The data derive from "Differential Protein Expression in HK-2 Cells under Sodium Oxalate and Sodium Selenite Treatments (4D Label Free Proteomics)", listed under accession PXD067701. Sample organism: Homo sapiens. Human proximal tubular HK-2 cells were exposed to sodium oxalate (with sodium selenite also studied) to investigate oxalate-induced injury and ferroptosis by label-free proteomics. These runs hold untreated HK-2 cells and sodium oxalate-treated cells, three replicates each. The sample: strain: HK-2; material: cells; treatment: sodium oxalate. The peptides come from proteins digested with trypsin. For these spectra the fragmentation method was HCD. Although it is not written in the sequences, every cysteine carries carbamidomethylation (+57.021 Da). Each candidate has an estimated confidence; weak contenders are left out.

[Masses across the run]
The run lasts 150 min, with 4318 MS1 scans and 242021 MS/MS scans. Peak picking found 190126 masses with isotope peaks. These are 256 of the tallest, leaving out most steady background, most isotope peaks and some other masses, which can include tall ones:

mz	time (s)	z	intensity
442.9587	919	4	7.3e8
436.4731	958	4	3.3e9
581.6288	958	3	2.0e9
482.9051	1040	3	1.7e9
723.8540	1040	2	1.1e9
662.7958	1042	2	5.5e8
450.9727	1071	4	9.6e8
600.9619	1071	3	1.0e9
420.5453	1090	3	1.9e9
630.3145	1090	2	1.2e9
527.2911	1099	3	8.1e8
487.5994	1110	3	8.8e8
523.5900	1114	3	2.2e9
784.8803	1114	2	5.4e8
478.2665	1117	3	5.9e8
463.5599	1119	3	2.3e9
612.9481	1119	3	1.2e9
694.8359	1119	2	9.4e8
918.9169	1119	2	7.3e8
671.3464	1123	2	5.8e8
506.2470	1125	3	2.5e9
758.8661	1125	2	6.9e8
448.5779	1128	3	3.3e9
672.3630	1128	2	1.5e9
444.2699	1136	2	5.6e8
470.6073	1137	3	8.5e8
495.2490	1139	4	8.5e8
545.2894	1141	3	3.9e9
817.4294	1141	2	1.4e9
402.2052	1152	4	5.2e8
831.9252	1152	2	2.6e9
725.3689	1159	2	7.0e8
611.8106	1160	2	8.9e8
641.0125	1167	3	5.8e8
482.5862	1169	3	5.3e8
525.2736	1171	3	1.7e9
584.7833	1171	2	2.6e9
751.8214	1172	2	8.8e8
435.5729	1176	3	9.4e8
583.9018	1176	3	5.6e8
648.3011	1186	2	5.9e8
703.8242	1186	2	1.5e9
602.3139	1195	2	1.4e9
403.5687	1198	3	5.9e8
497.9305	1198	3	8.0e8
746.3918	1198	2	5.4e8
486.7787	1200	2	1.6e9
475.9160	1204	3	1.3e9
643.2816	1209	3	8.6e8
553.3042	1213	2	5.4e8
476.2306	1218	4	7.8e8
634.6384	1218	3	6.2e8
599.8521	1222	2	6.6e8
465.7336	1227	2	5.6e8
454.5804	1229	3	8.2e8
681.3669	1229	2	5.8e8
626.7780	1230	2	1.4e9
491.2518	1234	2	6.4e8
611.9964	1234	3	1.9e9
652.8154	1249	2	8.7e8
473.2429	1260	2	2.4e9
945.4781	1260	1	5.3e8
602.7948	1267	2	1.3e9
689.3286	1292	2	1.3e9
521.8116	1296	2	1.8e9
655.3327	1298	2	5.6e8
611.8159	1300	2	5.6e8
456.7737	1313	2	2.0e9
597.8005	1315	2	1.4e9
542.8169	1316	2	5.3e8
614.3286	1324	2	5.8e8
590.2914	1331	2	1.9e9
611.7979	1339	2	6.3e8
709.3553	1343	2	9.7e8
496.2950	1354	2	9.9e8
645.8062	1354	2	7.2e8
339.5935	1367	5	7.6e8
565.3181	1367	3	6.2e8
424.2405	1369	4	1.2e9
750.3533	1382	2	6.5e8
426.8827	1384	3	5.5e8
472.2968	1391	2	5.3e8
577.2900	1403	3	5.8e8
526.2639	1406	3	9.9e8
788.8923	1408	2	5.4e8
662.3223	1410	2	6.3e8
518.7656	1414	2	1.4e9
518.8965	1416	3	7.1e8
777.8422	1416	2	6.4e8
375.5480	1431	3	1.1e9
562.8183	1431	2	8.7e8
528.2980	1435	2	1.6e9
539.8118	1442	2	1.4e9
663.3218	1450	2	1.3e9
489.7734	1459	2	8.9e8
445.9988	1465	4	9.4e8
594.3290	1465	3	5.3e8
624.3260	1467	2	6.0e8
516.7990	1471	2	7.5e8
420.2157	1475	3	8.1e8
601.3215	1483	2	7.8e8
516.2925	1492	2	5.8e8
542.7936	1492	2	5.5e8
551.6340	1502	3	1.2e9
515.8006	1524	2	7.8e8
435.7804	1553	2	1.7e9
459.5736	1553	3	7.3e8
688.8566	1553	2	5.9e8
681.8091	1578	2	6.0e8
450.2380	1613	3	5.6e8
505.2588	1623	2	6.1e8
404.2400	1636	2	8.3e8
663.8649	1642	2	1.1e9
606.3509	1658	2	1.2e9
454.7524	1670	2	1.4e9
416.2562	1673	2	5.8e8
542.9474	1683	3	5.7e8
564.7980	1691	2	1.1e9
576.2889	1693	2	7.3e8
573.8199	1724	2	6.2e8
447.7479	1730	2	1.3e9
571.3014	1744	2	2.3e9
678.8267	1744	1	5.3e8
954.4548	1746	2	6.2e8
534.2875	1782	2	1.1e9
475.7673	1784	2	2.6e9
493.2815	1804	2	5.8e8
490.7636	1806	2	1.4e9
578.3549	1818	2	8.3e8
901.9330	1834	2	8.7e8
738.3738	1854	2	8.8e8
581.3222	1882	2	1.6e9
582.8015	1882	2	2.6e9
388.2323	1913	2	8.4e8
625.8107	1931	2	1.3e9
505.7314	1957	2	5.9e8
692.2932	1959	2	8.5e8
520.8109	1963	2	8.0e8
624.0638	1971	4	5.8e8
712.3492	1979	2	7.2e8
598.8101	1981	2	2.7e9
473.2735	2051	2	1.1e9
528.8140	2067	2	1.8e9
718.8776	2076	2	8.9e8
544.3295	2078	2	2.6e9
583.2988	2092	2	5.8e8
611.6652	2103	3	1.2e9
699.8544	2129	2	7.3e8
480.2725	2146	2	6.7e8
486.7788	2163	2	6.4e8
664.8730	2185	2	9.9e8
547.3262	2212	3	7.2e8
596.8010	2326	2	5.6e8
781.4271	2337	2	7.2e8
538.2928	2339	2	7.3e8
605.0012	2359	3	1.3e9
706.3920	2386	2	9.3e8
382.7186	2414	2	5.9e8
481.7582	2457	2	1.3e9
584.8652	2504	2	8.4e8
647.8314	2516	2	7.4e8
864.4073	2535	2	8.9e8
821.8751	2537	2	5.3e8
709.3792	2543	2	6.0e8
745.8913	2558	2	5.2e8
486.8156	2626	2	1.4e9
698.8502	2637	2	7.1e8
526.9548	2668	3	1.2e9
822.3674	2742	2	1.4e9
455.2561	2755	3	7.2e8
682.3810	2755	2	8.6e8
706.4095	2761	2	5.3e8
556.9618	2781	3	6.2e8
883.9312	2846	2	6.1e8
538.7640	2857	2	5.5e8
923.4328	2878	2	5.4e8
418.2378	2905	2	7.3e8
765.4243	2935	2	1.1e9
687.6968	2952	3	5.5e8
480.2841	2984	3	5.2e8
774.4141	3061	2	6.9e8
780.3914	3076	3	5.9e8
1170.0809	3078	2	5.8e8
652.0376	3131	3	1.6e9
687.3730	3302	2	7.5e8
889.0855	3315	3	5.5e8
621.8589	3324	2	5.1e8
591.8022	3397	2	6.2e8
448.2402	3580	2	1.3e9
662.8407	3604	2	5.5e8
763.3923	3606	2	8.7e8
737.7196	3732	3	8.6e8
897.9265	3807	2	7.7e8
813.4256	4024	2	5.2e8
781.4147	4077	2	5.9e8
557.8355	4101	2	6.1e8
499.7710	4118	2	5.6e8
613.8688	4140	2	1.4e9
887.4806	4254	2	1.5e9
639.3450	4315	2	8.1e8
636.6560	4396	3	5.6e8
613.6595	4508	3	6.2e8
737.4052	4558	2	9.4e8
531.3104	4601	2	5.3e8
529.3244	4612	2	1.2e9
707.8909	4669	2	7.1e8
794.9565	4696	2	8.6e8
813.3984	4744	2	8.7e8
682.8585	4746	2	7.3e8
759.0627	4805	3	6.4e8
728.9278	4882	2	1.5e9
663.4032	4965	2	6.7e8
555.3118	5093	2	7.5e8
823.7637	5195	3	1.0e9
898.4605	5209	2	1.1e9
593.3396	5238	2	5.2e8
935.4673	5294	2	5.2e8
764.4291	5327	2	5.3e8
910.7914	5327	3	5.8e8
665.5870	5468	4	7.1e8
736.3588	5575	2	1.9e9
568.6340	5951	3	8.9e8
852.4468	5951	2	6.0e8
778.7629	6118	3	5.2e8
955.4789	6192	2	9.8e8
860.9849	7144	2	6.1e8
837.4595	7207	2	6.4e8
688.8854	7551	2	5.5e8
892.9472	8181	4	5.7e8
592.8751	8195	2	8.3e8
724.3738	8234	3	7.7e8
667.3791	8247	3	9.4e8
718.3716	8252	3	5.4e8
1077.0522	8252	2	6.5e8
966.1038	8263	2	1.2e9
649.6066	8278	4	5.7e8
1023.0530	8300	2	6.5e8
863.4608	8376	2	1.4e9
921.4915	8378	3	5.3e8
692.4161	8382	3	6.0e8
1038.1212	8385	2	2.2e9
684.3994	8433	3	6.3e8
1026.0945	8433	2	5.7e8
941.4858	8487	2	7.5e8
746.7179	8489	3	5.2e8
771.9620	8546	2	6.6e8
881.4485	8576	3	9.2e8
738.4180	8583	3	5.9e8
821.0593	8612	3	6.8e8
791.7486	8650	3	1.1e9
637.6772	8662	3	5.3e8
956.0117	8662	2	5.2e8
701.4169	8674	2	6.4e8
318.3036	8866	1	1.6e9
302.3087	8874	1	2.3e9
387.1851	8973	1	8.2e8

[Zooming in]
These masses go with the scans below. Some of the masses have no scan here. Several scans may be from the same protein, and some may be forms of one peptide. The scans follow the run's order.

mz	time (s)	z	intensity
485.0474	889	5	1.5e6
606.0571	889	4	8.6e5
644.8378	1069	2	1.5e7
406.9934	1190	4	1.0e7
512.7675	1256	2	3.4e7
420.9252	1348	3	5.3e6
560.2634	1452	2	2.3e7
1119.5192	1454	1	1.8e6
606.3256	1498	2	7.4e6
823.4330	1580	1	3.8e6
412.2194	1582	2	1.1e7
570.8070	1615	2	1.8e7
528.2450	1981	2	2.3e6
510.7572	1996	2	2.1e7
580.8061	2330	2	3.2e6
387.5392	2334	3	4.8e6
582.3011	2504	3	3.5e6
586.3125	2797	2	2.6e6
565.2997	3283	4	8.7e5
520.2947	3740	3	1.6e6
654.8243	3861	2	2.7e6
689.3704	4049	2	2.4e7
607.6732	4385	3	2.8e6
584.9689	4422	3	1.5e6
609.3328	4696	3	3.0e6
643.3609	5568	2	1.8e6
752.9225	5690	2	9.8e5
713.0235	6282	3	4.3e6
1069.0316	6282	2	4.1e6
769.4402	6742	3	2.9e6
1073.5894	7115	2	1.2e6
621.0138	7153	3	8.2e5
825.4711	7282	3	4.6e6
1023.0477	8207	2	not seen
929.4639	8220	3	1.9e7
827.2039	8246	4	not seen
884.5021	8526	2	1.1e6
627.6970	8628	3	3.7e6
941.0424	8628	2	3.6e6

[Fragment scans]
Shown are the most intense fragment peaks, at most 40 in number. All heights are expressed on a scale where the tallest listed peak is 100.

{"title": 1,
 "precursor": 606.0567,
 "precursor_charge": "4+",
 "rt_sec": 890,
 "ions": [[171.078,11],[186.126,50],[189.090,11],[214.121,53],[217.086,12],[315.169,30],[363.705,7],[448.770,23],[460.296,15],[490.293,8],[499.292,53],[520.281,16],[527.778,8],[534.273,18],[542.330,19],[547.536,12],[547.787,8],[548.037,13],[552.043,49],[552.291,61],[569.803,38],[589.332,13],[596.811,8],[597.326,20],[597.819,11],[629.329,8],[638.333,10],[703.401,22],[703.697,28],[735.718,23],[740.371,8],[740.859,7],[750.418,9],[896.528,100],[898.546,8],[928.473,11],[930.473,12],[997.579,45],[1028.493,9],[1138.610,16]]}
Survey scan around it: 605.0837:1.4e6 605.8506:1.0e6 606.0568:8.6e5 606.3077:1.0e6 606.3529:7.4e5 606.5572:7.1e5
Interpreted peaks: y4 = 460.296, y5 +E = 589.332, y6(2+) +H = 363.705, y8 +SD = 928.473, y10 +PI = 1138.610, y10(2+) = 569.803, y11(2+) +H = 638.333, y18(4+) = 527.778, y19(3+) +P = 735.718, b2 +TD = 217.086, y3-18(2+) = 186.126, y11-18(2+) = 629.329, a2 = 189.090
Candidate: TDPPKTHMTHHPISDHEATLR
Confidence in the match: very likely

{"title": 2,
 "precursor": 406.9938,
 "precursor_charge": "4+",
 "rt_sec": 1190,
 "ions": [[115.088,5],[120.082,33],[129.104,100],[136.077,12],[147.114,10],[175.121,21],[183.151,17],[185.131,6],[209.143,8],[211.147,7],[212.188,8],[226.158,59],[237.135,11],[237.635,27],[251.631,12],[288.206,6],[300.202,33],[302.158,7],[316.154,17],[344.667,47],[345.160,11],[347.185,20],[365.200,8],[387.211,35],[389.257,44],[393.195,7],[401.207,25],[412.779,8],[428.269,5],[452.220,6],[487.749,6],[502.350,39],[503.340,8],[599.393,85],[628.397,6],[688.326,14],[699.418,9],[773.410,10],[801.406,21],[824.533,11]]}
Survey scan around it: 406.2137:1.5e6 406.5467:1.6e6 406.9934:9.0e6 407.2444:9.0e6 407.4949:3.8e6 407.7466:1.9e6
Interpreted peaks: y1 +R = 175.121, y2 +L = 288.206, y3 +T = 389.257, y4 +L = 502.350, y5 +P = 599.393, y5(2+) = 300.202, y7 +PK = 824.533, y7(2+) = 412.779, b2 +HV = 237.135, b3 +Q = 365.200, b4(2+) +H = 251.631, b5(2+) +E = 316.154, b6 +G = 688.326, b6(2+) = 344.667, b7 +L = 801.406, b7(2+) = 401.207, b3-18 = 347.185, a2 = 209.143, a7 = 773.410, int. LP-28 = 183.151, int. LP = 211.147, int. PK = 226.158
Candidate: HVQHEGLPKPLTLR
Confidence in the match: near certain

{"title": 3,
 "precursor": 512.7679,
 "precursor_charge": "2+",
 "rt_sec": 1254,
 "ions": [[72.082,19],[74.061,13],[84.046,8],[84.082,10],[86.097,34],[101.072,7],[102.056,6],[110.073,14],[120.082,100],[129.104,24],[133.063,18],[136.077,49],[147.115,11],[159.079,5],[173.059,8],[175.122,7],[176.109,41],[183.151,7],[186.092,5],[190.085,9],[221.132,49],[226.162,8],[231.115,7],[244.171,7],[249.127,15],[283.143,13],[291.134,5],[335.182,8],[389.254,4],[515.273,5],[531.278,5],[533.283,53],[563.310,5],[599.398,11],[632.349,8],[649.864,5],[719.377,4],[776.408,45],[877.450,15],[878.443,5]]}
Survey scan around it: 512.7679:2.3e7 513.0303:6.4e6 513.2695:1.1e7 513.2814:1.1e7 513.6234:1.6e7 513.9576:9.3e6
Interpreted peaks: y1 +K = 147.115, y3 +GM = 335.182, y5 +PT = 533.283, y6 +V = 632.349, y8 +GS = 776.408, y9 +T = 877.450, b2 +FT = 249.127, y1-18 = 129.104, y5-18 = 515.273, b2-18 = 231.115, a2 = 221.132, int. TG = 159.079, imm V = 72.082, imm T = 74.061, imm K-17 = 84.082, imm F = 120.082
Candidate: FTGSVPTGMK
Confidence in the match: near certain

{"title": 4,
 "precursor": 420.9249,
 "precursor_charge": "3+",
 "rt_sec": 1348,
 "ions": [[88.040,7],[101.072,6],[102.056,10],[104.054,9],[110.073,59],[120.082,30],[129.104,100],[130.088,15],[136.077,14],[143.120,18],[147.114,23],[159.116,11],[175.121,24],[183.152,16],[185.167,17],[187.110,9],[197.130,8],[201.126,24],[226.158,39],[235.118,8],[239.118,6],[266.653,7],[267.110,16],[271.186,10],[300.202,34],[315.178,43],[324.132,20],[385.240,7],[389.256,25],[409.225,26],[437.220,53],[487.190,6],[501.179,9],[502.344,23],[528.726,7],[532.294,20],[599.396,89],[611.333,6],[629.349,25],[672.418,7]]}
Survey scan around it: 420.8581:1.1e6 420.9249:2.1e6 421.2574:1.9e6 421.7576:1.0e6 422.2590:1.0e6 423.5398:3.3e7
Relative to scan 2, the neutral mass is about 364.19 Da lighter. Shared peaks include that scan's y1, y3, y4, y5 and y5(2+). Shifted by that mass: scan 2's b6 to 324.132 (b3 here), b7 to 437.220 (b4 here).
Interpreted peaks: y1 +R = 175.121, y3 +TL = 389.256, y4 +L = 502.344, y5 +P = 599.396, y5(2+) = 300.202, b2 +HE = 267.110, b3 +G = 324.132, b4 +L = 437.220, a2 = 239.118, a4 = 409.225, imm E = 102.056, imm H = 110.073
Candidate: HEGLPKPLTLR
Confidence in the match: near certain

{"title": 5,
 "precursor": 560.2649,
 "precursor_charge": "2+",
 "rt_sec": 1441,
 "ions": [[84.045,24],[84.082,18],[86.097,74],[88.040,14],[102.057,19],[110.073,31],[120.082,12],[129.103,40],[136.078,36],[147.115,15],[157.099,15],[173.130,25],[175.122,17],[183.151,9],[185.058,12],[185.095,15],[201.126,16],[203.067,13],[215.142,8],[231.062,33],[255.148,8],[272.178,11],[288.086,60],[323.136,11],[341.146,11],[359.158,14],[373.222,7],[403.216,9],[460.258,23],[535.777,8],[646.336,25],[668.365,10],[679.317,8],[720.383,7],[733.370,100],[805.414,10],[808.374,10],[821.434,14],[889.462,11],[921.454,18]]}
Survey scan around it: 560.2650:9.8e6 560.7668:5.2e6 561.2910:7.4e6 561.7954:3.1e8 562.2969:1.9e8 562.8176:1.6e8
Interpreted peaks: y1 +R = 175.122, y2 +P = 272.178, y3 +T = 373.222, y4 +S = 460.258, y5 +W = 646.336, y6 +S = 733.370, y8 +GV = 889.462, b2 +DD = 231.062, b3 +G = 288.086, y2-17 = 255.148, a1 = 88.040, a2 = 203.067, int. DGVS = 359.158
Candidate: DDGVSWSTPR
Confidence in the match: near certain

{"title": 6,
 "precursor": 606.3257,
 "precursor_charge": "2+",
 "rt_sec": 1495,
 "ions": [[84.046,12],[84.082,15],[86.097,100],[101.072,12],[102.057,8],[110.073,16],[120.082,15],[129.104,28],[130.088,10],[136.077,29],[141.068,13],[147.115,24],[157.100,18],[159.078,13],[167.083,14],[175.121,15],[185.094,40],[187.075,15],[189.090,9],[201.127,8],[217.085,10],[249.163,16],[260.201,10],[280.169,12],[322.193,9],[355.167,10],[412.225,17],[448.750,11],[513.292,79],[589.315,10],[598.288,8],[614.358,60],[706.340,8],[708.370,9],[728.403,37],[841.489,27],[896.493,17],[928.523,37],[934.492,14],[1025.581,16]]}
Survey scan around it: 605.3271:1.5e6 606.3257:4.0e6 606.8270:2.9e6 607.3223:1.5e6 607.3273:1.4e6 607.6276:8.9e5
Interpreted peaks: y1 +K = 147.115, y2 +L = 260.201, y5 +PEQ = 614.358, y6 +N = 728.403, y7 +L = 841.489, y8 +S = 928.523, y9 +P = 1025.581, y9(2+) = 513.292, b2 +AD = 187.075, b6 = 598.288, y1-18 = 129.104, y1-17 = 130.088, a2 = 159.078, int. PS-28 = 157.100, int. PS-18 = 167.083, int. PS = 185.094, int. SL = 201.127, int. PEQ = 355.167, int. PSLN = 412.225, imm E-18 = 84.046, imm K-17 = 84.082, imm L/I = 86.097, imm Q = 101.072, imm E = 102.057
Candidate: ADPSLNPEQLK
Confidence in the match: near certain

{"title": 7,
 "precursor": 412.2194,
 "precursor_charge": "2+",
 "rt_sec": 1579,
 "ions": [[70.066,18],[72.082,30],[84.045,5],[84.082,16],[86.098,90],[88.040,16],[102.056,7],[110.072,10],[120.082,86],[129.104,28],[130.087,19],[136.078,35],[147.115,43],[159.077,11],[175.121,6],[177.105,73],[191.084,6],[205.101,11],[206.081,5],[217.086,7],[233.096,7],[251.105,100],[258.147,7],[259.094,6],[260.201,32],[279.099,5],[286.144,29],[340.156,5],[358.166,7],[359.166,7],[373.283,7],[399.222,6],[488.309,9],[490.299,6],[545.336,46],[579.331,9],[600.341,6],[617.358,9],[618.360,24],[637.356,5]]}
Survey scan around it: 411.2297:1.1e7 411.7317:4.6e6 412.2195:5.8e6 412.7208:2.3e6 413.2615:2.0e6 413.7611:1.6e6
Interpreted peaks: y1 +K = 147.115, y2 +I = 260.201, y3 +I = 373.283, y4 +D = 488.309, y5 +G = 545.336, b2 +DY = 279.099, y1-18 = 129.104, y1-17 = 130.087, a1 = 88.040, a2 = 251.105, int. GDI = 286.144, imm K-17 = 84.082, imm L/I = 86.098, imm Y = 136.078
Candidate: DYGDIIK
Confidence in the match: near certain

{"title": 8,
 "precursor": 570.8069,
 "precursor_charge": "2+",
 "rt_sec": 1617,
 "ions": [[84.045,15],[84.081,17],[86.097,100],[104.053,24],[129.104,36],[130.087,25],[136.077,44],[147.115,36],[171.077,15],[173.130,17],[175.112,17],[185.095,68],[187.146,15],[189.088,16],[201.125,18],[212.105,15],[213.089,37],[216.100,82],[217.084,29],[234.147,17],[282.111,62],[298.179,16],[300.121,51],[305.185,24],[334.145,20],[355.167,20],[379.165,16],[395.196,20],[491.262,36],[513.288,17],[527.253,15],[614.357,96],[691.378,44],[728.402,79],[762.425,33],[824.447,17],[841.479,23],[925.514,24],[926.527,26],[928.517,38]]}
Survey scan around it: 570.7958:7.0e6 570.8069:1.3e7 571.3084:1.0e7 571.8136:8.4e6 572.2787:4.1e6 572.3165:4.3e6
Compared with scan 6, this peptide measures about 71.04 Da lighter. Recurring here: that scan's y1, y5, y6, y7, y8 and y9(2+). Moved by the same mass: that scan's b6 to 527.253 (b5 here).
Interpreted peaks: y1 +K = 147.115, y5 = 614.357, y6 +N = 728.402, y7 +L = 841.479, y8 +S = 928.517, y9(2+) +P = 513.288, b2 +DP = 213.089, b3 +S = 300.121, b5 +LN = 527.253, y1-18 = 129.104, y1-17 = 130.087, y7-17 = 824.447, b3-18 = 282.111, b4-18 = 395.196, a2 = 185.095, int. SL-28 = 173.130, int. SL = 201.125, int. NP = 212.105, int. PSL = 298.179, int. PEQ = 355.167, imm E-18 = 84.045, imm K-17 = 84.081, imm L/I = 86.097
Candidate: DPSLNPEQLK
Confidence in the match: near certain

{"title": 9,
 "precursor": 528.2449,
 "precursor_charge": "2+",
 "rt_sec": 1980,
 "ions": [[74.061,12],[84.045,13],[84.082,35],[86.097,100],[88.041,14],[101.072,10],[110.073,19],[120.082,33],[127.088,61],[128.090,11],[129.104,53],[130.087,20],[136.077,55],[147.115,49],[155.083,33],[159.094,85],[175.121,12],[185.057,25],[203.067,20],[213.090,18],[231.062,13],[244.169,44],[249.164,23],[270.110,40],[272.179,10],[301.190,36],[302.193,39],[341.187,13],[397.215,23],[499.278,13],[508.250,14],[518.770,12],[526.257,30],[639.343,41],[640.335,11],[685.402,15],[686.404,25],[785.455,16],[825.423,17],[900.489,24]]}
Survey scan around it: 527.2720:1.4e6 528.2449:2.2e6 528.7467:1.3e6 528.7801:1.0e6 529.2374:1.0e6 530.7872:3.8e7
Interpreted peaks: y1 +K = 147.115, y3 +SY = 397.215, y4 +E = 526.257, y5 +I = 639.343, y6 +W = 825.423, b2 +DD = 231.062, y1-18 = 129.104, y1-17 = 130.087, y4-18 = 508.250, a1 = 88.041, a2 = 203.067, imm E-18 = 84.045, imm K-17 = 84.082, imm L/I = 86.097, imm Y = 136.077, imm W = 159.094
Candidate: DDWIESYK
Confidence in the match: near certain

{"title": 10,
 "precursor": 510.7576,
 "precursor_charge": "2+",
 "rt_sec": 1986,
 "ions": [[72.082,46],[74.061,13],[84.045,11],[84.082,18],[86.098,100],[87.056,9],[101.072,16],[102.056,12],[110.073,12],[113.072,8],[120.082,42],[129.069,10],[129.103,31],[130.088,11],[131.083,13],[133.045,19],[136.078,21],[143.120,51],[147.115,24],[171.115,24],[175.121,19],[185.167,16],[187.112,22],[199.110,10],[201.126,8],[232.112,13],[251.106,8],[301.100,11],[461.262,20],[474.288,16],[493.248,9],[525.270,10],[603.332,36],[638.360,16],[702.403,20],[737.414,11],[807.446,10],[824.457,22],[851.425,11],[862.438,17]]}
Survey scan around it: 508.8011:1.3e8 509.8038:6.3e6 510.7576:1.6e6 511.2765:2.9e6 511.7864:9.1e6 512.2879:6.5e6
Interpreted peaks: y1 +R = 175.121, y3 +WL = 474.288, y4 +E = 603.332, y5 +V = 702.403, y6 +C = 862.438, b3-18 = 301.100, a2 = 131.083, imm V = 72.082, imm T = 74.061, imm E-18 = 84.045, imm L/I = 86.098, imm E = 102.056, imm C(cam) = 133.045
Candidate: GTCVEWLR
Confidence in the match: near certain

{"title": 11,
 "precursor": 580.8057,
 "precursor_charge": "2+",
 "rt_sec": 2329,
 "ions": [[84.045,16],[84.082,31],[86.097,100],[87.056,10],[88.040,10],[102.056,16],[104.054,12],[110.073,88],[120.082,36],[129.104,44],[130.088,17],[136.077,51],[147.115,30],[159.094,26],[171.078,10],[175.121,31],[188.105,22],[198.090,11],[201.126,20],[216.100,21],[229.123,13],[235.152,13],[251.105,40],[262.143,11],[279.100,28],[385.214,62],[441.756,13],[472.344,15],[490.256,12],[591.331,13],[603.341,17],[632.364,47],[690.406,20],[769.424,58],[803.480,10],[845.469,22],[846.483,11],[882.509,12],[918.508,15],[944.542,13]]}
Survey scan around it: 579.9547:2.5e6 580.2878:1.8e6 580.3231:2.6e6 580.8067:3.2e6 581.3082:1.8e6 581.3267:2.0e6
Interpreted peaks: y1 +R = 175.121, y5 = 632.364, y6 +H = 769.424, y6(2+) = 385.214, y7 +I = 882.509, y7(2+) = 441.756, b2 +DY = 279.100, a1 = 88.040, a2 = 251.105, imm L/I = 86.097, imm H = 110.073, imm Y = 136.077
Candidate: DYIHCLALR
Confidence in the match: near certain

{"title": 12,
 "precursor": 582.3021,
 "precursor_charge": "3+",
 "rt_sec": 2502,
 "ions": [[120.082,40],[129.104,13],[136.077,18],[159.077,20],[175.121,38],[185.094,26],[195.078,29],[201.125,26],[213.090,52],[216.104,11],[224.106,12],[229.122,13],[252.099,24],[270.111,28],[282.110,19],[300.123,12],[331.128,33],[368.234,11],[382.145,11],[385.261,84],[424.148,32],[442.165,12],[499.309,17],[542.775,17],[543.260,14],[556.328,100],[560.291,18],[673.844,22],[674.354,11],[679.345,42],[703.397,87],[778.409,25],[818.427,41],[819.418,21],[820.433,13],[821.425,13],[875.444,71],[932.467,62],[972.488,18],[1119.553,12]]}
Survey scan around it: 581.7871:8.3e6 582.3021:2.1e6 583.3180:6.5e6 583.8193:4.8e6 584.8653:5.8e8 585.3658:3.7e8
Interpreted peaks: y1 +R = 175.121, y7 = 679.345, y8 +V = 778.409, y10 +GH = 972.488, y11 +F = 1119.553, y11(2+) = 560.291, y13(2+) +NL = 673.844, b2 +DP = 213.090, b3 +S = 300.123, b2-18 = 195.078, b3-18 = 282.110, a2 = 185.094, imm F = 120.082
Candidate: DPSVNLFGHVGSTTASR
Confidence in the match: near certain

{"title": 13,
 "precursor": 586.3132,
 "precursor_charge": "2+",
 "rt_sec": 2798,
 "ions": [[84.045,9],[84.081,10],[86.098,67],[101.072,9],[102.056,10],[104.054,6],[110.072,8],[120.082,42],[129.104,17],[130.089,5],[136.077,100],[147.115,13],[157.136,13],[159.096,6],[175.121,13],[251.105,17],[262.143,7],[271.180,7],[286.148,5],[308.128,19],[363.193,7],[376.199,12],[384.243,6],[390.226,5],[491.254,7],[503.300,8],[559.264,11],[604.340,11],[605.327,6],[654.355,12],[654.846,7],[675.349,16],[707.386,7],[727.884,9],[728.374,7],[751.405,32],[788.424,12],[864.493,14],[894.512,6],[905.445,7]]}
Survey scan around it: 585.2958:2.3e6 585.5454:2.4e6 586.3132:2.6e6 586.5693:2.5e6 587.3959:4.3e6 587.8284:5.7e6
Interpreted peaks: y1 +K = 147.115, y2 +D = 262.143, y3 +T = 363.193, y4 +Q = 491.254, y5 +I = 604.340, y6 +F = 751.405, y6(2+) = 376.199, y7 +L = 864.493, b3 +SGY = 308.128, y1-18 = 129.104, y1-17 = 130.089, imm Q-17 = 84.045, imm K-17 = 84.081, imm L/I = 86.098, imm Q = 101.072, imm F = 120.082, imm Y = 136.077
Candidate: SGYLFIQTDK
Confidence in the match: near certain

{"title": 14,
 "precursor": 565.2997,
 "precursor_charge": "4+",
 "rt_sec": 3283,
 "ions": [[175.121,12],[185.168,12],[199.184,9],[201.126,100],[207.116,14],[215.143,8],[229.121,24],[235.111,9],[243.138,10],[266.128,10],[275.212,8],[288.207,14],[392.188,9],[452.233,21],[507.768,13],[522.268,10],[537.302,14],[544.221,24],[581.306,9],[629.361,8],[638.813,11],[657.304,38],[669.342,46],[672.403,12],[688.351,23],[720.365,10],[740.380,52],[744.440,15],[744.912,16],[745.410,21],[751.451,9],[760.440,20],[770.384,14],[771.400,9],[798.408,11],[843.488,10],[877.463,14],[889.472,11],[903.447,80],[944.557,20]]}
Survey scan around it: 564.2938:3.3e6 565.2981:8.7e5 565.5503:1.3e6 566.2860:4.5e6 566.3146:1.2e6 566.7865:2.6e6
Interpreted peaks: y1 +R = 175.121, y9(2+) = 581.306, y10(2+) +D = 638.813, y11(2+) +V = 688.351, b5 = 544.221, b6 +L = 657.304, b7 +I = 770.384
Candidate: NDWGALILVDDRFRNNPSR
Confidence in the match: very likely

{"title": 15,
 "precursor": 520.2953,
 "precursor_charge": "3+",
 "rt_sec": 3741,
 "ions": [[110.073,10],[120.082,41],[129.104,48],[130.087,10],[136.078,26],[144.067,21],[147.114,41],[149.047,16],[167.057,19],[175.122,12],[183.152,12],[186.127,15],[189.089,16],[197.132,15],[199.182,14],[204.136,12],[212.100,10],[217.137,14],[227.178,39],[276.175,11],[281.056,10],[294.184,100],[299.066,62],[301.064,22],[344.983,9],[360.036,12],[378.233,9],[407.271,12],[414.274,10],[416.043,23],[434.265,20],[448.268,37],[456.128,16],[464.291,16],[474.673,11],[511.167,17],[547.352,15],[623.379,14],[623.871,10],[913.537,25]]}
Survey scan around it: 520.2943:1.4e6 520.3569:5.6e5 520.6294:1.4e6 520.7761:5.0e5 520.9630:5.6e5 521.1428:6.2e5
Interpreted peaks: y1 +K = 147.114, y2 +G = 204.136, y9 = 913.537, y1-18 = 129.104, y1-17 = 130.087, y9-18(2+) = 448.268, a2 = 189.089, imm F = 120.082
Candidate: DTPFGKPSDALILGK
Confidence in the match: toss-up

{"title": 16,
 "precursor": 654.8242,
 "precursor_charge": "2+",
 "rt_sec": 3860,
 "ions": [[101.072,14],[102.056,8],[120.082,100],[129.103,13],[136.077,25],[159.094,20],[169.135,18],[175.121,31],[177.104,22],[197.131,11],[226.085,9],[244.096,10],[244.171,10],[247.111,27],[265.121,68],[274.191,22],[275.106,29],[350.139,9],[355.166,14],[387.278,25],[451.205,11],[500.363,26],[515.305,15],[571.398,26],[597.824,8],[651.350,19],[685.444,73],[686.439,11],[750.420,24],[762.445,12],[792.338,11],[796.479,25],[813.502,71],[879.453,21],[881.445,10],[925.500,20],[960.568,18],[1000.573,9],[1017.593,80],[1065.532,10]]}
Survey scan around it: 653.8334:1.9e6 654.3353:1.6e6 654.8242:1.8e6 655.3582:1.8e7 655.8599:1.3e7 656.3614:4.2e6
Interpreted peaks: y1 +R = 175.121, y5 = 651.350, y6 +V = 750.420, y7 +E = 879.453, y8 +W = 1065.532, b2 +EN = 244.096, b2-18 = 226.085, a1 = 102.056, imm F = 120.082, imm W = 159.094
Candidate: ENWEVEVTFR
Confidence in the match: near certain

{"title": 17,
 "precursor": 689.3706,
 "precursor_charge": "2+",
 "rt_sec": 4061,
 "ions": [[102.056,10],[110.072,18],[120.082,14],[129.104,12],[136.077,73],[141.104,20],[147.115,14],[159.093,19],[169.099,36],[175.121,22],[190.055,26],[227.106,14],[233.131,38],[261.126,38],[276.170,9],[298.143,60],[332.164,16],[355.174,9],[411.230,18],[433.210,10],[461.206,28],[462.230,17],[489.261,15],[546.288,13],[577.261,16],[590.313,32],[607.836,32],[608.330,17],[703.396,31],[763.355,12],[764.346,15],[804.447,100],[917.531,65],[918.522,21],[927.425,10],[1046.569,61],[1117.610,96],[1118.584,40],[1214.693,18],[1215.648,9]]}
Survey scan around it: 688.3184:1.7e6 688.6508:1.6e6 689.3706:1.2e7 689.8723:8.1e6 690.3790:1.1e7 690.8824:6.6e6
Interpreted peaks: y1 +R = 175.121, y3 +WQ = 489.261, y4 +T = 590.313, y5 +L = 703.396, y6 +T = 804.447, y7 +I = 917.531, y8 +E = 1046.569, y9 +A = 1117.610, y10(2+) +P = 607.836, b2 +YP = 261.126, b3 +A = 332.164, b4 +E = 461.206, a2 = 233.131, a4 = 433.210, int. PA-28 = 141.104, int. PA = 169.099, int. PAE = 298.143, int. PAEI = 411.230, imm E = 102.056, imm Y = 136.077, imm W = 159.093
Candidate: YPAEITLTWQR
Confidence in the match: near certain

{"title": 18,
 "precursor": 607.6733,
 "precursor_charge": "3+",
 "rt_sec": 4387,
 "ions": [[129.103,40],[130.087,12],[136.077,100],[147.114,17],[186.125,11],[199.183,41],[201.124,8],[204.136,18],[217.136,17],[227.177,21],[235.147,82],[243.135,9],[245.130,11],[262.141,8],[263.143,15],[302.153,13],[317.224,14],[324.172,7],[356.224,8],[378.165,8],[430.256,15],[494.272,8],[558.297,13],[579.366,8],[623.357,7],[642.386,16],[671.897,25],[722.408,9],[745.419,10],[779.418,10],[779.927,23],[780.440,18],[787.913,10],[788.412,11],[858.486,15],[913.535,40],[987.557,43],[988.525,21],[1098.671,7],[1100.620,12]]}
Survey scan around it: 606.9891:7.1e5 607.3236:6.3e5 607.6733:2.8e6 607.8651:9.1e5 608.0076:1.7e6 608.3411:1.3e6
Interpreted peaks: y1 +K = 147.114, y2 +G = 204.136, y3 +L = 317.224, y9 = 913.535, y11 +GK = 1098.671, y12(2+) +F = 623.357, y13(2+) +P = 671.897, y14(2+) +T = 722.408, y15(2+) +D = 779.927, b2 +YV = 263.143, b3 +D = 378.165, y1-18 = 129.103, y1-17 = 130.087, y2-18 = 186.125, y7-18(2+) = 356.224, b2-18 = 245.130, a2 = 235.147, int. LI-28 = 199.183, int. LI = 227.177, int. PFG = 302.153, imm Y = 136.077
Candidate: YVDTPFGKPSDALILGK
Confidence in the match: near certain

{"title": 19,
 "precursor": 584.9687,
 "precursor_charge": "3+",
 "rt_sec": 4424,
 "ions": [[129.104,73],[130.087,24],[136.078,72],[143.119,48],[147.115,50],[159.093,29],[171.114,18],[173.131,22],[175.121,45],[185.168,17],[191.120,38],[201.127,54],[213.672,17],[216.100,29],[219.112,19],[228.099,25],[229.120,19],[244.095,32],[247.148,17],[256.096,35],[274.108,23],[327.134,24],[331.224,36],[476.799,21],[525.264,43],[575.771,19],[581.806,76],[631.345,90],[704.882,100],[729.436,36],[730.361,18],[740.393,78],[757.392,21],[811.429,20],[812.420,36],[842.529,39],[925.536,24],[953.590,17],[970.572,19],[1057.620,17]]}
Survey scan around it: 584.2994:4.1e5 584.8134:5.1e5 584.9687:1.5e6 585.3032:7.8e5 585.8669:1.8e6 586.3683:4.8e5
Interpreted peaks: y1 +R = 175.121, y2 +R = 331.224, y9(2+) = 525.264, y10(2+) +I = 581.806, y11(2+) +V = 631.345, y12(2+) +F = 704.882, y13(2+) +A = 740.393, b3 +DGT = 274.108, b3-18 = 256.096, b4-18 = 327.134
Candidate: DGTAFVIFGVQDGDRR
Confidence in the match: very likely

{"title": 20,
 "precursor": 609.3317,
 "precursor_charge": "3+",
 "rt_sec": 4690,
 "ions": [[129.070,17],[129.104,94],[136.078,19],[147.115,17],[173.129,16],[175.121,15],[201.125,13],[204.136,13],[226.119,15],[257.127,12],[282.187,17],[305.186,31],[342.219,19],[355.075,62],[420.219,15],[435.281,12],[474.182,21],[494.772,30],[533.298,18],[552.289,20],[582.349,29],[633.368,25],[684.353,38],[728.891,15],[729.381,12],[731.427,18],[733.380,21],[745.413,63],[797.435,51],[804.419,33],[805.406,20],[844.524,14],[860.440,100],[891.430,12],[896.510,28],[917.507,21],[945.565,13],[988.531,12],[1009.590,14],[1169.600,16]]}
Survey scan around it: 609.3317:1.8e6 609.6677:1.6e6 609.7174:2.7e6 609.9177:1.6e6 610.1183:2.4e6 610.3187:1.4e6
Interpreted peaks: y6 = 684.353, y7 +L = 797.435, y8 +V = 896.510, y9 +L = 1009.590, y13(2+) = 728.891, b4 = 257.127
Candidate: AGAGLSSLCLVLSTRPHS
Confidence in the match: very likely
Further peaks fit a co-eluting peptide: VSILAAIDEASK/2 at m/z 608.85, with y1 = 147.115, y3 = 305.186, y7 = 733.380, y8 = 804.419, y9 = 917.507

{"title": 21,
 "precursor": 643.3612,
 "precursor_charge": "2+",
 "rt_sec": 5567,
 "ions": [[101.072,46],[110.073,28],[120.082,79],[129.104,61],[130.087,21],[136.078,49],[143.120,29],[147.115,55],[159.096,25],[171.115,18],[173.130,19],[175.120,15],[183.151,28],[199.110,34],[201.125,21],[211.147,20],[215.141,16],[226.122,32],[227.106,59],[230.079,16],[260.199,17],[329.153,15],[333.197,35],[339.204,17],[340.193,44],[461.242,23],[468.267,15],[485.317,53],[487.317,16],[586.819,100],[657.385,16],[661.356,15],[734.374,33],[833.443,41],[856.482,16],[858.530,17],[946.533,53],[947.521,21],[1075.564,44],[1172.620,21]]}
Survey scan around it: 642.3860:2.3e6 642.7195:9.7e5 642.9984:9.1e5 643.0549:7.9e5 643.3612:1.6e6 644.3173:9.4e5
Interpreted peaks: y1 +K = 147.115, y2 +W = 333.197, y6 = 734.374, y7 +V = 833.443, y8 +L = 946.533, y9 +E = 1075.564, y10 +P = 1172.620, y10(2+) = 586.819, b2 +IP = 211.147, b3 +E = 340.193, y1-18 = 129.104, y1-17 = 130.087, a2 = 183.151, imm W = 159.096
Candidate: IPELVNMGVWK
Confidence in the match: near certain

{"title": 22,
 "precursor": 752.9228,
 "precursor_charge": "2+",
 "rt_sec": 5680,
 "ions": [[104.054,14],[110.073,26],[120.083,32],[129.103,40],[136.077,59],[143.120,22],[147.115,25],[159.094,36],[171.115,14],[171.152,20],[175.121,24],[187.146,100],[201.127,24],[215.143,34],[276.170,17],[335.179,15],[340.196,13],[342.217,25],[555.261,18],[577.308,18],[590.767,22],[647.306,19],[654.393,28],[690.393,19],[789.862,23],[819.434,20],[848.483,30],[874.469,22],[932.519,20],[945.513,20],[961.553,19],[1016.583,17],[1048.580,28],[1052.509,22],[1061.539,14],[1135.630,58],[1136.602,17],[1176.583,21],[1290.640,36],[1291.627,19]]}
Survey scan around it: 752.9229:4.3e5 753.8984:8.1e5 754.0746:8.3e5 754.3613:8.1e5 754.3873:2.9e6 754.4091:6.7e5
Interpreted peaks: y1 +R = 175.121, y2 +T = 276.170, y7 = 848.483, y8 +L = 961.553, y9 +S = 1048.580, y10 +S = 1135.630
Candidate: AGAGLSSLCLVLSTR
Confidence in the match: very likely

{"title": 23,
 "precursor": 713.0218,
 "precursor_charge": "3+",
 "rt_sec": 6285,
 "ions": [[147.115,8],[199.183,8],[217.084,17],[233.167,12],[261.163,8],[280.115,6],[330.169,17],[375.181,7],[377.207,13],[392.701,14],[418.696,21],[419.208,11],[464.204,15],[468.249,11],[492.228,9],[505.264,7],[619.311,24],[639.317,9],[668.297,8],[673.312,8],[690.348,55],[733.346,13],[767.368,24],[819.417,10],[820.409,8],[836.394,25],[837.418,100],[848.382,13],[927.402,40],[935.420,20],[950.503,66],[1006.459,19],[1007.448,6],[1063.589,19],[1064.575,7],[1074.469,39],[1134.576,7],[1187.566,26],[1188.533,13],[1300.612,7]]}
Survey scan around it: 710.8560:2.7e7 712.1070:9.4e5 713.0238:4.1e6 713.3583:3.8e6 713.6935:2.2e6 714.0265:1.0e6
Interpreted peaks: y1 +K = 147.115, y3 +TE = 377.207, y4 +Q = 505.264, y5 +N = 619.311, y6 +A = 690.348, y7 +F = 837.418, y8 +L = 950.503, y9 +L = 1063.589, b7 = 767.368, b8 +C = 927.402, b9 +F = 1074.469, int. FL-28 = 233.167, int. FL = 261.163, int. PEDPTQ = 668.297
Candidate: VPEDPTQCFLLFANQTEK
Confidence in the match: near certain

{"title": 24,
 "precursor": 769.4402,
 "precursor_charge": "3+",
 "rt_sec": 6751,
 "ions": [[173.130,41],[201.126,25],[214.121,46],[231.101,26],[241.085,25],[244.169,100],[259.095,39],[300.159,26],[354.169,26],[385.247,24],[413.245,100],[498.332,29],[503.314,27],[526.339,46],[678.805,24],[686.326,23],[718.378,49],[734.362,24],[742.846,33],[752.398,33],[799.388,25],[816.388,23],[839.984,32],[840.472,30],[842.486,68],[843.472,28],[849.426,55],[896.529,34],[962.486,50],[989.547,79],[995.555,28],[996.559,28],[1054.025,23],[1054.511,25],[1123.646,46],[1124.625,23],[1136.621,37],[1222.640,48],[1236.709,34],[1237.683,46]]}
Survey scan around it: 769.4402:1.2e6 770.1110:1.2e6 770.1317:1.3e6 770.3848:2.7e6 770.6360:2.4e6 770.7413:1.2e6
Interpreted peaks: y5 = 503.314, y9 = 995.555, y11 +IQ = 1236.709, y15(2+) = 839.984, y16(2+) +L = 896.529, y18(2+) +AE = 996.559, b2 +VN = 214.121
Candidate: VNTAELTDLLIQQNHIGSVIK
Confidence in the match: very likely

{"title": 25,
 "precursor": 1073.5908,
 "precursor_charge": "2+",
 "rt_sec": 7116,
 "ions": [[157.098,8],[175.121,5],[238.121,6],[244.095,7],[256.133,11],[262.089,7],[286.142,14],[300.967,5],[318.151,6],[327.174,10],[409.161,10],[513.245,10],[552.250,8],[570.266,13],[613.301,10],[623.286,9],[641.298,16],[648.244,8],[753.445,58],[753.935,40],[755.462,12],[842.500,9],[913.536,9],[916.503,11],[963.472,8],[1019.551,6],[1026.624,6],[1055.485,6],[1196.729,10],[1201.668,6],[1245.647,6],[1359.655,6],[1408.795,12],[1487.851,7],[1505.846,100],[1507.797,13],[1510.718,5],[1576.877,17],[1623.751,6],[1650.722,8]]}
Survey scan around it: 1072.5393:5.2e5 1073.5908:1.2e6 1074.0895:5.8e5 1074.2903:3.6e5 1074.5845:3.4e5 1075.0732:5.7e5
Interpreted peaks: y7 = 755.462, y8 +S = 842.500, y9 +A = 913.536, y10 +L = 1026.624, y12 +GL = 1196.729, y14 +PD = 1408.795, y15 +P = 1505.846, y15(2+) = 753.445, y16 +A = 1576.877, y19(2+) +PSA = 916.503, b3 +ADG = 244.095, b8 = 641.298, y15-18 = 1487.851, b7-18 = 552.250, b8-18 = 623.286, int. DGL = 286.142
Candidate: ADGAPSAAPPDGLLASPDLGLLK
Confidence in the match: very likely

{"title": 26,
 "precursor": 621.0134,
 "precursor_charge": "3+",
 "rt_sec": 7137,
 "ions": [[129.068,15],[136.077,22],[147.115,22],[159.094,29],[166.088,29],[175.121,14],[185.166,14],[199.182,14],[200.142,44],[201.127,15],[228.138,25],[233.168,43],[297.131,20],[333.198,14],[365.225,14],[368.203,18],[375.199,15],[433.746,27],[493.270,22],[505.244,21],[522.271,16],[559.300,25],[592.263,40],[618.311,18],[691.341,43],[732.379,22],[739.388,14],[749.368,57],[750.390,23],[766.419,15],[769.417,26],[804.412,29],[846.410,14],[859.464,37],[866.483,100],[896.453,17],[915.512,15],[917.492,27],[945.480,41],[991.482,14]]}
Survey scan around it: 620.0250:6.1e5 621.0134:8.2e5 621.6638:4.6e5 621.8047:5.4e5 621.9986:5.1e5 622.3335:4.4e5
Interpreted peaks: y1 +K = 147.115, y2 +W = 333.198, y4 +PE = 559.300, y6 +PL = 769.417, y7 +P = 866.483, y7(2+) = 433.746, b5 = 522.271, b8 +VQF = 896.453, b5-17 = 505.244, b7-17 = 732.379, imm W = 159.094
Candidate: QQPPAVQFVPPLPEWK
Confidence in the match: very likely

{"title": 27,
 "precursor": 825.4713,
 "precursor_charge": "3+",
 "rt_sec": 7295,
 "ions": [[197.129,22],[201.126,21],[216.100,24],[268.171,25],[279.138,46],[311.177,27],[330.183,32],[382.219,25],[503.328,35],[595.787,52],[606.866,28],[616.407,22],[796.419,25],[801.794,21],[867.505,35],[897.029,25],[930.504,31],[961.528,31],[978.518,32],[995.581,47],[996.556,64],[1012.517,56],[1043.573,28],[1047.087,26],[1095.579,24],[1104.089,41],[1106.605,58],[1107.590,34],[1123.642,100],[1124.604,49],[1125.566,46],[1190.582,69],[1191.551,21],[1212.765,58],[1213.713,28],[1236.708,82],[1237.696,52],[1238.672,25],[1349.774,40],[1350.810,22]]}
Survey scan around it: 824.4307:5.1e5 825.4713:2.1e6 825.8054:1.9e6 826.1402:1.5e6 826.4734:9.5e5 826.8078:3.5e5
Interpreted peaks: y5 = 503.328, y6 +I = 616.407, y8 +NH = 867.505, y9 +Q = 995.581, y10 +Q = 1123.642, y11 +I = 1236.708, y12 +L = 1349.774, y18(2+) = 996.556, y19(2+) +T = 1047.087, y20(2+) +N = 1104.089, b3 +APV = 268.171, b8 = 796.419, b11 +TDL = 1125.566, b12 +L = 1238.672, y9-17 = 978.518, y10-17 = 1106.605, y20-17(2+) = 1095.579, b11-18 = 1107.590, int. PV = 197.129, int. NT = 216.100
Candidate: APVNTAELTDLLIQQNHIGSVIK
Confidence in the match: near certain

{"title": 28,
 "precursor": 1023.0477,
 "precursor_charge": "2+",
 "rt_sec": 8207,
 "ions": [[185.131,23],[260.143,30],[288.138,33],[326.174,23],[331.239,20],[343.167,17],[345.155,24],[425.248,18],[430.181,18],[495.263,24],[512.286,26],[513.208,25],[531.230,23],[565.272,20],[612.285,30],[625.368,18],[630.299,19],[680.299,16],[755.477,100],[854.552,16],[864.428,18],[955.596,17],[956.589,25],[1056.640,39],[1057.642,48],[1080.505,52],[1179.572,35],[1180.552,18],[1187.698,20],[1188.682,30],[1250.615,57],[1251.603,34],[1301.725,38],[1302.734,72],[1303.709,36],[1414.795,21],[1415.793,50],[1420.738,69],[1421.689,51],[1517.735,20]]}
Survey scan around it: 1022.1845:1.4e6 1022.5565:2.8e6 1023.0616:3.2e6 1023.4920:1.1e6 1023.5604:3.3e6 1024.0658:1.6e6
Interpreted peaks: y3 +LAK = 331.239, y7 = 755.477, y8 +V = 854.552, y9 +T = 955.596, y10 +T = 1056.640, y11 +M = 1187.698, y13 +IN(deam) = 1415.793, b2 +TW = 288.138, b3 +G = 345.155, b5 +AD = 531.230, b6 +V = 630.299, b6-18 = 612.285, a2 = 260.143, int. VPE = 326.174, int. GADV = 343.167, int. VPEV = 425.248, int. WGAD = 430.181, y10 M+1 = 1057.642
Candidate: TWGADVIN(deam)MTTVPEVVLAK
Confidence in the match: likely

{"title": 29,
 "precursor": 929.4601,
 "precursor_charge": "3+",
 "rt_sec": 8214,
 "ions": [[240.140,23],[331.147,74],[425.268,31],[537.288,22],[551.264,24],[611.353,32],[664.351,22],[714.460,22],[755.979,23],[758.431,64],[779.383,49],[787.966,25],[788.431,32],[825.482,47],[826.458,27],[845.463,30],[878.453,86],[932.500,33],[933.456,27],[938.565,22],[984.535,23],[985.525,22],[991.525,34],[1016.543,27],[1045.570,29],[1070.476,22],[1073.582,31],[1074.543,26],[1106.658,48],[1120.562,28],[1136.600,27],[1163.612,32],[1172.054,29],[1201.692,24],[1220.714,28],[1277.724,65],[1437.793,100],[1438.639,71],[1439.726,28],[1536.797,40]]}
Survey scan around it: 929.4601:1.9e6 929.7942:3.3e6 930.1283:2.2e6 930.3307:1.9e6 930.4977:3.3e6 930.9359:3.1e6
Interpreted peaks: y3 +HLR = 425.268, y4 +W = 611.353, y6 +TL = 825.482, y7 +L = 938.565, y9 +PA = 1106.658, y11 +GG = 1220.714, y12 +G = 1277.724, y21(2+) = 1172.054, b3 +IGC = 331.147
Candidate: IGCLATDSDWMVCGGGPALTLWHLR
Confidence in the match: very likely

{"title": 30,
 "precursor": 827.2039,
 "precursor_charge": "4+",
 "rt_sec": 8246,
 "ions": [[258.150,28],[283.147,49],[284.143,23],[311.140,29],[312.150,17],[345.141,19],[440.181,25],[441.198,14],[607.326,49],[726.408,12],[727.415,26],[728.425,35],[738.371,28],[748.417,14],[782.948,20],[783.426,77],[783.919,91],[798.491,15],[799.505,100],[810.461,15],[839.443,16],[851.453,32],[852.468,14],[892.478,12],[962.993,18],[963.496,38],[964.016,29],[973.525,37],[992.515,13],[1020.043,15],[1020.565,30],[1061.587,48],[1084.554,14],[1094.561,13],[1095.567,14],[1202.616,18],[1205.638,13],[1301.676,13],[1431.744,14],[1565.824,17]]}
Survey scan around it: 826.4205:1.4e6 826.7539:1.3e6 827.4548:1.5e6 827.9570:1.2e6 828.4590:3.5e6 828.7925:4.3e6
Interpreted peaks: y5 = 607.326, y6 +M = 738.371, y7 +L = 851.453, y9 +PI = 1061.587, y11 +GS = 1205.638, y13 +PE = 1431.744, y18(2+) = 962.993, b3 +SAV = 258.150, b8 = 783.426, y29-17(2+) = 1565.824, b14-17(2+) = 726.408, y18(2+) M+1 = 963.496
Candidate: SAVLSEPVLFLKPSTAYAPEGSPILMPAYTR
Confidence in the match: very likely

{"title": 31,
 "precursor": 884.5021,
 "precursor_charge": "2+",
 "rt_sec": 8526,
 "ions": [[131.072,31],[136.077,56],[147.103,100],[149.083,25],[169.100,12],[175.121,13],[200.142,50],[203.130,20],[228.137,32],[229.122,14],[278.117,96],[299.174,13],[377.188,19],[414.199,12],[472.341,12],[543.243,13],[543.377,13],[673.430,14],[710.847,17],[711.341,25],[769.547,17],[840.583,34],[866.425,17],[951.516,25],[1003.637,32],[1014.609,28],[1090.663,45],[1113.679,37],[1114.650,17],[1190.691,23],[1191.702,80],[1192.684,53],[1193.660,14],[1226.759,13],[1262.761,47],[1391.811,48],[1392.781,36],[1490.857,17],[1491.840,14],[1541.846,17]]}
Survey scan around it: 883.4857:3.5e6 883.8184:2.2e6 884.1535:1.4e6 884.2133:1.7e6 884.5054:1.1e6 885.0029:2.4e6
Interpreted peaks: y1 +R = 175.121, y5 = 543.377, y7 +LL = 769.547, y8 +A = 840.583, y9 +Y = 1003.637, y10 +S = 1090.663, y11 +T = 1191.702, y12 +A = 1262.761, y13 +E = 1391.811, y14 +V = 1490.857, b2 +YN = 278.117, b3 +V = 377.188, imm Y = 136.077
Candidate: YNVEATSYALLALLAR
Confidence in the match: very likely

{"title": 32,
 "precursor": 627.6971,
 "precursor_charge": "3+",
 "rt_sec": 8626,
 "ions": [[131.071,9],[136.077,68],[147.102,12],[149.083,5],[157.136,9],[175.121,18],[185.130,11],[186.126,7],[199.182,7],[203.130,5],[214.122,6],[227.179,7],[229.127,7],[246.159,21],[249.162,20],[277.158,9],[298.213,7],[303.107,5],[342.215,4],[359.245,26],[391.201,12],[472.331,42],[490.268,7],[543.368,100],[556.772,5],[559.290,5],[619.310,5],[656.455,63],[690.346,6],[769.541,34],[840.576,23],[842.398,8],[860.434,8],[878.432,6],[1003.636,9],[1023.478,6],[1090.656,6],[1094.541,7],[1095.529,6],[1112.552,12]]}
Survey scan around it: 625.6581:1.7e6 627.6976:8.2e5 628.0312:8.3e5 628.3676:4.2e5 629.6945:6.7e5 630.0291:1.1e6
Relative to scan 31, the neutral mass is about 113.08 Da heavier. The peaks in common include scan 31's y1, y5, y7, y8 and y9. Shifted by that mass: scan 31's b2 to 391.201 (b3 here), b3 to 490.268 (b4 here).
Interpreted peaks: y1 +R = 175.121, y2 +A = 246.159, y3 +L = 359.245, y4 +L = 472.331, y5 +A = 543.368, y6 +L = 656.455, y7 +L = 769.541, y8 +A = 840.576, y9 +Y = 1003.636, b2 +LY = 277.158, b3 +N = 391.201, b4 +V = 490.268, b5 +E = 619.310, b6 +A = 690.346, b8 +TS = 878.432, b10 +YA = 1112.552, y2-17 = 229.127, y3-17 = 342.215, b8-18 = 860.434, b9-18 = 1023.478, b10-18 = 1094.541, b10-17 = 1095.529, a2 = 249.162, int. AL-28 = 157.136, int. AL = 185.130, int. NV-28 = 186.126, int. LL-28 = 199.182, int. NV = 214.122, int. LL = 227.179, imm Y = 136.077
Candidate: LYNVEATSYALLALLAR
Confidence in the match: near certain

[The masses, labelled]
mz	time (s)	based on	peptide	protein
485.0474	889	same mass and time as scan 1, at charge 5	TDPPKTHMTHHPISDHEATLR	HLA-A
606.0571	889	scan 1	TDPPKTHMTHHPISDHEATLR	HLA-A
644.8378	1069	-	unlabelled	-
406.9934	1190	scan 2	HVQHEGLPKPLTLR	HLA-A (or a close relative)
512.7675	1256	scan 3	FTGSVPTGMK	ALDH9A1
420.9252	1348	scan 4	HEGLPKPLTLR	HLA-A (or a close relative)
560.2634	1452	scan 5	DDGVSWSTPR	NEU1
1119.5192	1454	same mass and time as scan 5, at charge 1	DDGVSWSTPR	NEU1
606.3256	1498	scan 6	ADPSLNPEQLK	PACSIN2
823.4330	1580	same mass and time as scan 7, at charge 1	DYGDIIK	STAG2 (or a close relative)
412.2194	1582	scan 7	DYGDIIK	STAG2 (or a close relative)
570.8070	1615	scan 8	DPSLNPEQLK	PACSIN2
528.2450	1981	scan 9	DDWIESYK	STAG2 (or a close relative)
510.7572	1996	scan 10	GTCVEWLR	HLA-A (or a close relative)
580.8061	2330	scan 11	DYIHCLALR	THOC6
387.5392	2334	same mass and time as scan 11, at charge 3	DYIHCLALR	THOC6
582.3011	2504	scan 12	DPSVNLFGHVGSTTASR	KDM1A
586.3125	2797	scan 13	SGYLFIQTDK	C3 of Bos taurus, a contaminant
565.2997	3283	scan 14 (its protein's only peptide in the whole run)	NDWGALILVDDRFRNNPSR	BRIP1 (rests on one peptide)
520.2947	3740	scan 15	DTPFGKPSDALILGK (uncertain)	MTAP, if the peptide is right
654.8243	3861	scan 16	ENWEVEVTFR	LMAN1
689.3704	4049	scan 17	YPAEITLTWQR	HLA-A (or a close relative)
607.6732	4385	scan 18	YVDTPFGKPSDALILGK	MTAP
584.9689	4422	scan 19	DGTAFVIFGVQDGDRR	C3 of Bos taurus, a contaminant
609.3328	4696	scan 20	AGAGLSSLCLVLSTRPHS	DDAH2
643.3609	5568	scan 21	IPELVNMGVWK	C3 of Bos taurus, a contaminant
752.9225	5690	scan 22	AGAGLSSLCLVLSTR	DDAH2
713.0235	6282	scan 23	VPEDPTQCFLLFANQTEK	CYB5R1
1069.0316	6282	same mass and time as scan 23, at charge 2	VPEDPTQCFLLFANQTEK	CYB5R1
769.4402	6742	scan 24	VNTAELTDLLIQQNHIGSVIK	BCCIP
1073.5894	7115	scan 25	ADGAPSAAPPDGLLASPDLGLLK	JUND
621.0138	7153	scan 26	QQPPAVQFVPPLPEWK	KDM1A
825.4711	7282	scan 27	APVNTAELTDLLIQQNHIGSVIK	BCCIP
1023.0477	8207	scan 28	TWGADVIN(deam)MTTVPEVVLAK (uncertain)	MTAP, if the peptide is right
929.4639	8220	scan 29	IGCLATDSDWMVCGGGPALTLWHLR	THOC6
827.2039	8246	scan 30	SAVLSEPVLFLKPSTAYAPEGSPILMPAYTR	FAHD1
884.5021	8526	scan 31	YNVEATSYALLALLAR	C3 of Bos taurus, a contaminant
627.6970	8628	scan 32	LYNVEATSYALLALLAR	C3 of Bos taurus, a contaminant
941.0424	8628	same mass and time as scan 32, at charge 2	LYNVEATSYALLALLAR	C3 of Bos taurus, a contaminant

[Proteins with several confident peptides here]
- Scans 1, 2, 4, 10 and 17: 5 peptides of HLA class I histocompatibility antigen, A alpha chain (HLA-A, P04439). These scans cover residues 186-193, 206-226, 233-243 and 284-297 of its 365 residues. 4 of the peptides could also come from a close relative.
- Scans 6 and 8: 2 peptides of Protein kinase C and casein kinase substrate in neurons protein 2 (PACSIN2, Q9UNF0). These scans cover residues 178-188 of its 486 residues.
- Scans 7 and 9: 2 peptides of Cohesin subunit SA-2 (STAG2, Q8N3U4). These scans cover residues 100-107 and 895-901 of its 1231 residues. Each could also come from a close relative.
- Scans 11 and 29: 2 peptides of THO complex subunit 6 (THOC6, Q86W42). These scans cover residues 169-177 and 223-247 of its 341 residues.
- Scans 12 and 26: 2 peptides of Lysine-specific histone demethylase 1A (KDM1A, O60341). These scans cover residues 632-647 and 672-688 of its 852 residues.
- Scans 13, 19, 21, 31 and 32: 5 peptides of Complement C3 (C3, Q2UVX4, Bos taurus), a common contaminant. These scans cover residues 126-135, 194-204, 265-280 and 1226-1242 of its 1661 residues.
- Scans 20 and 22: 2 peptides of Putative hydrolase DDAH2 (DDAH2, O95865). These scans cover residues 268-285 of its 285 residues.
- Scans 24 and 27: 2 peptides of BRCA2 and CDKN1A-interacting protein (BCCIP, Q9P287). These scans cover residues 85-107 of its 314 residues.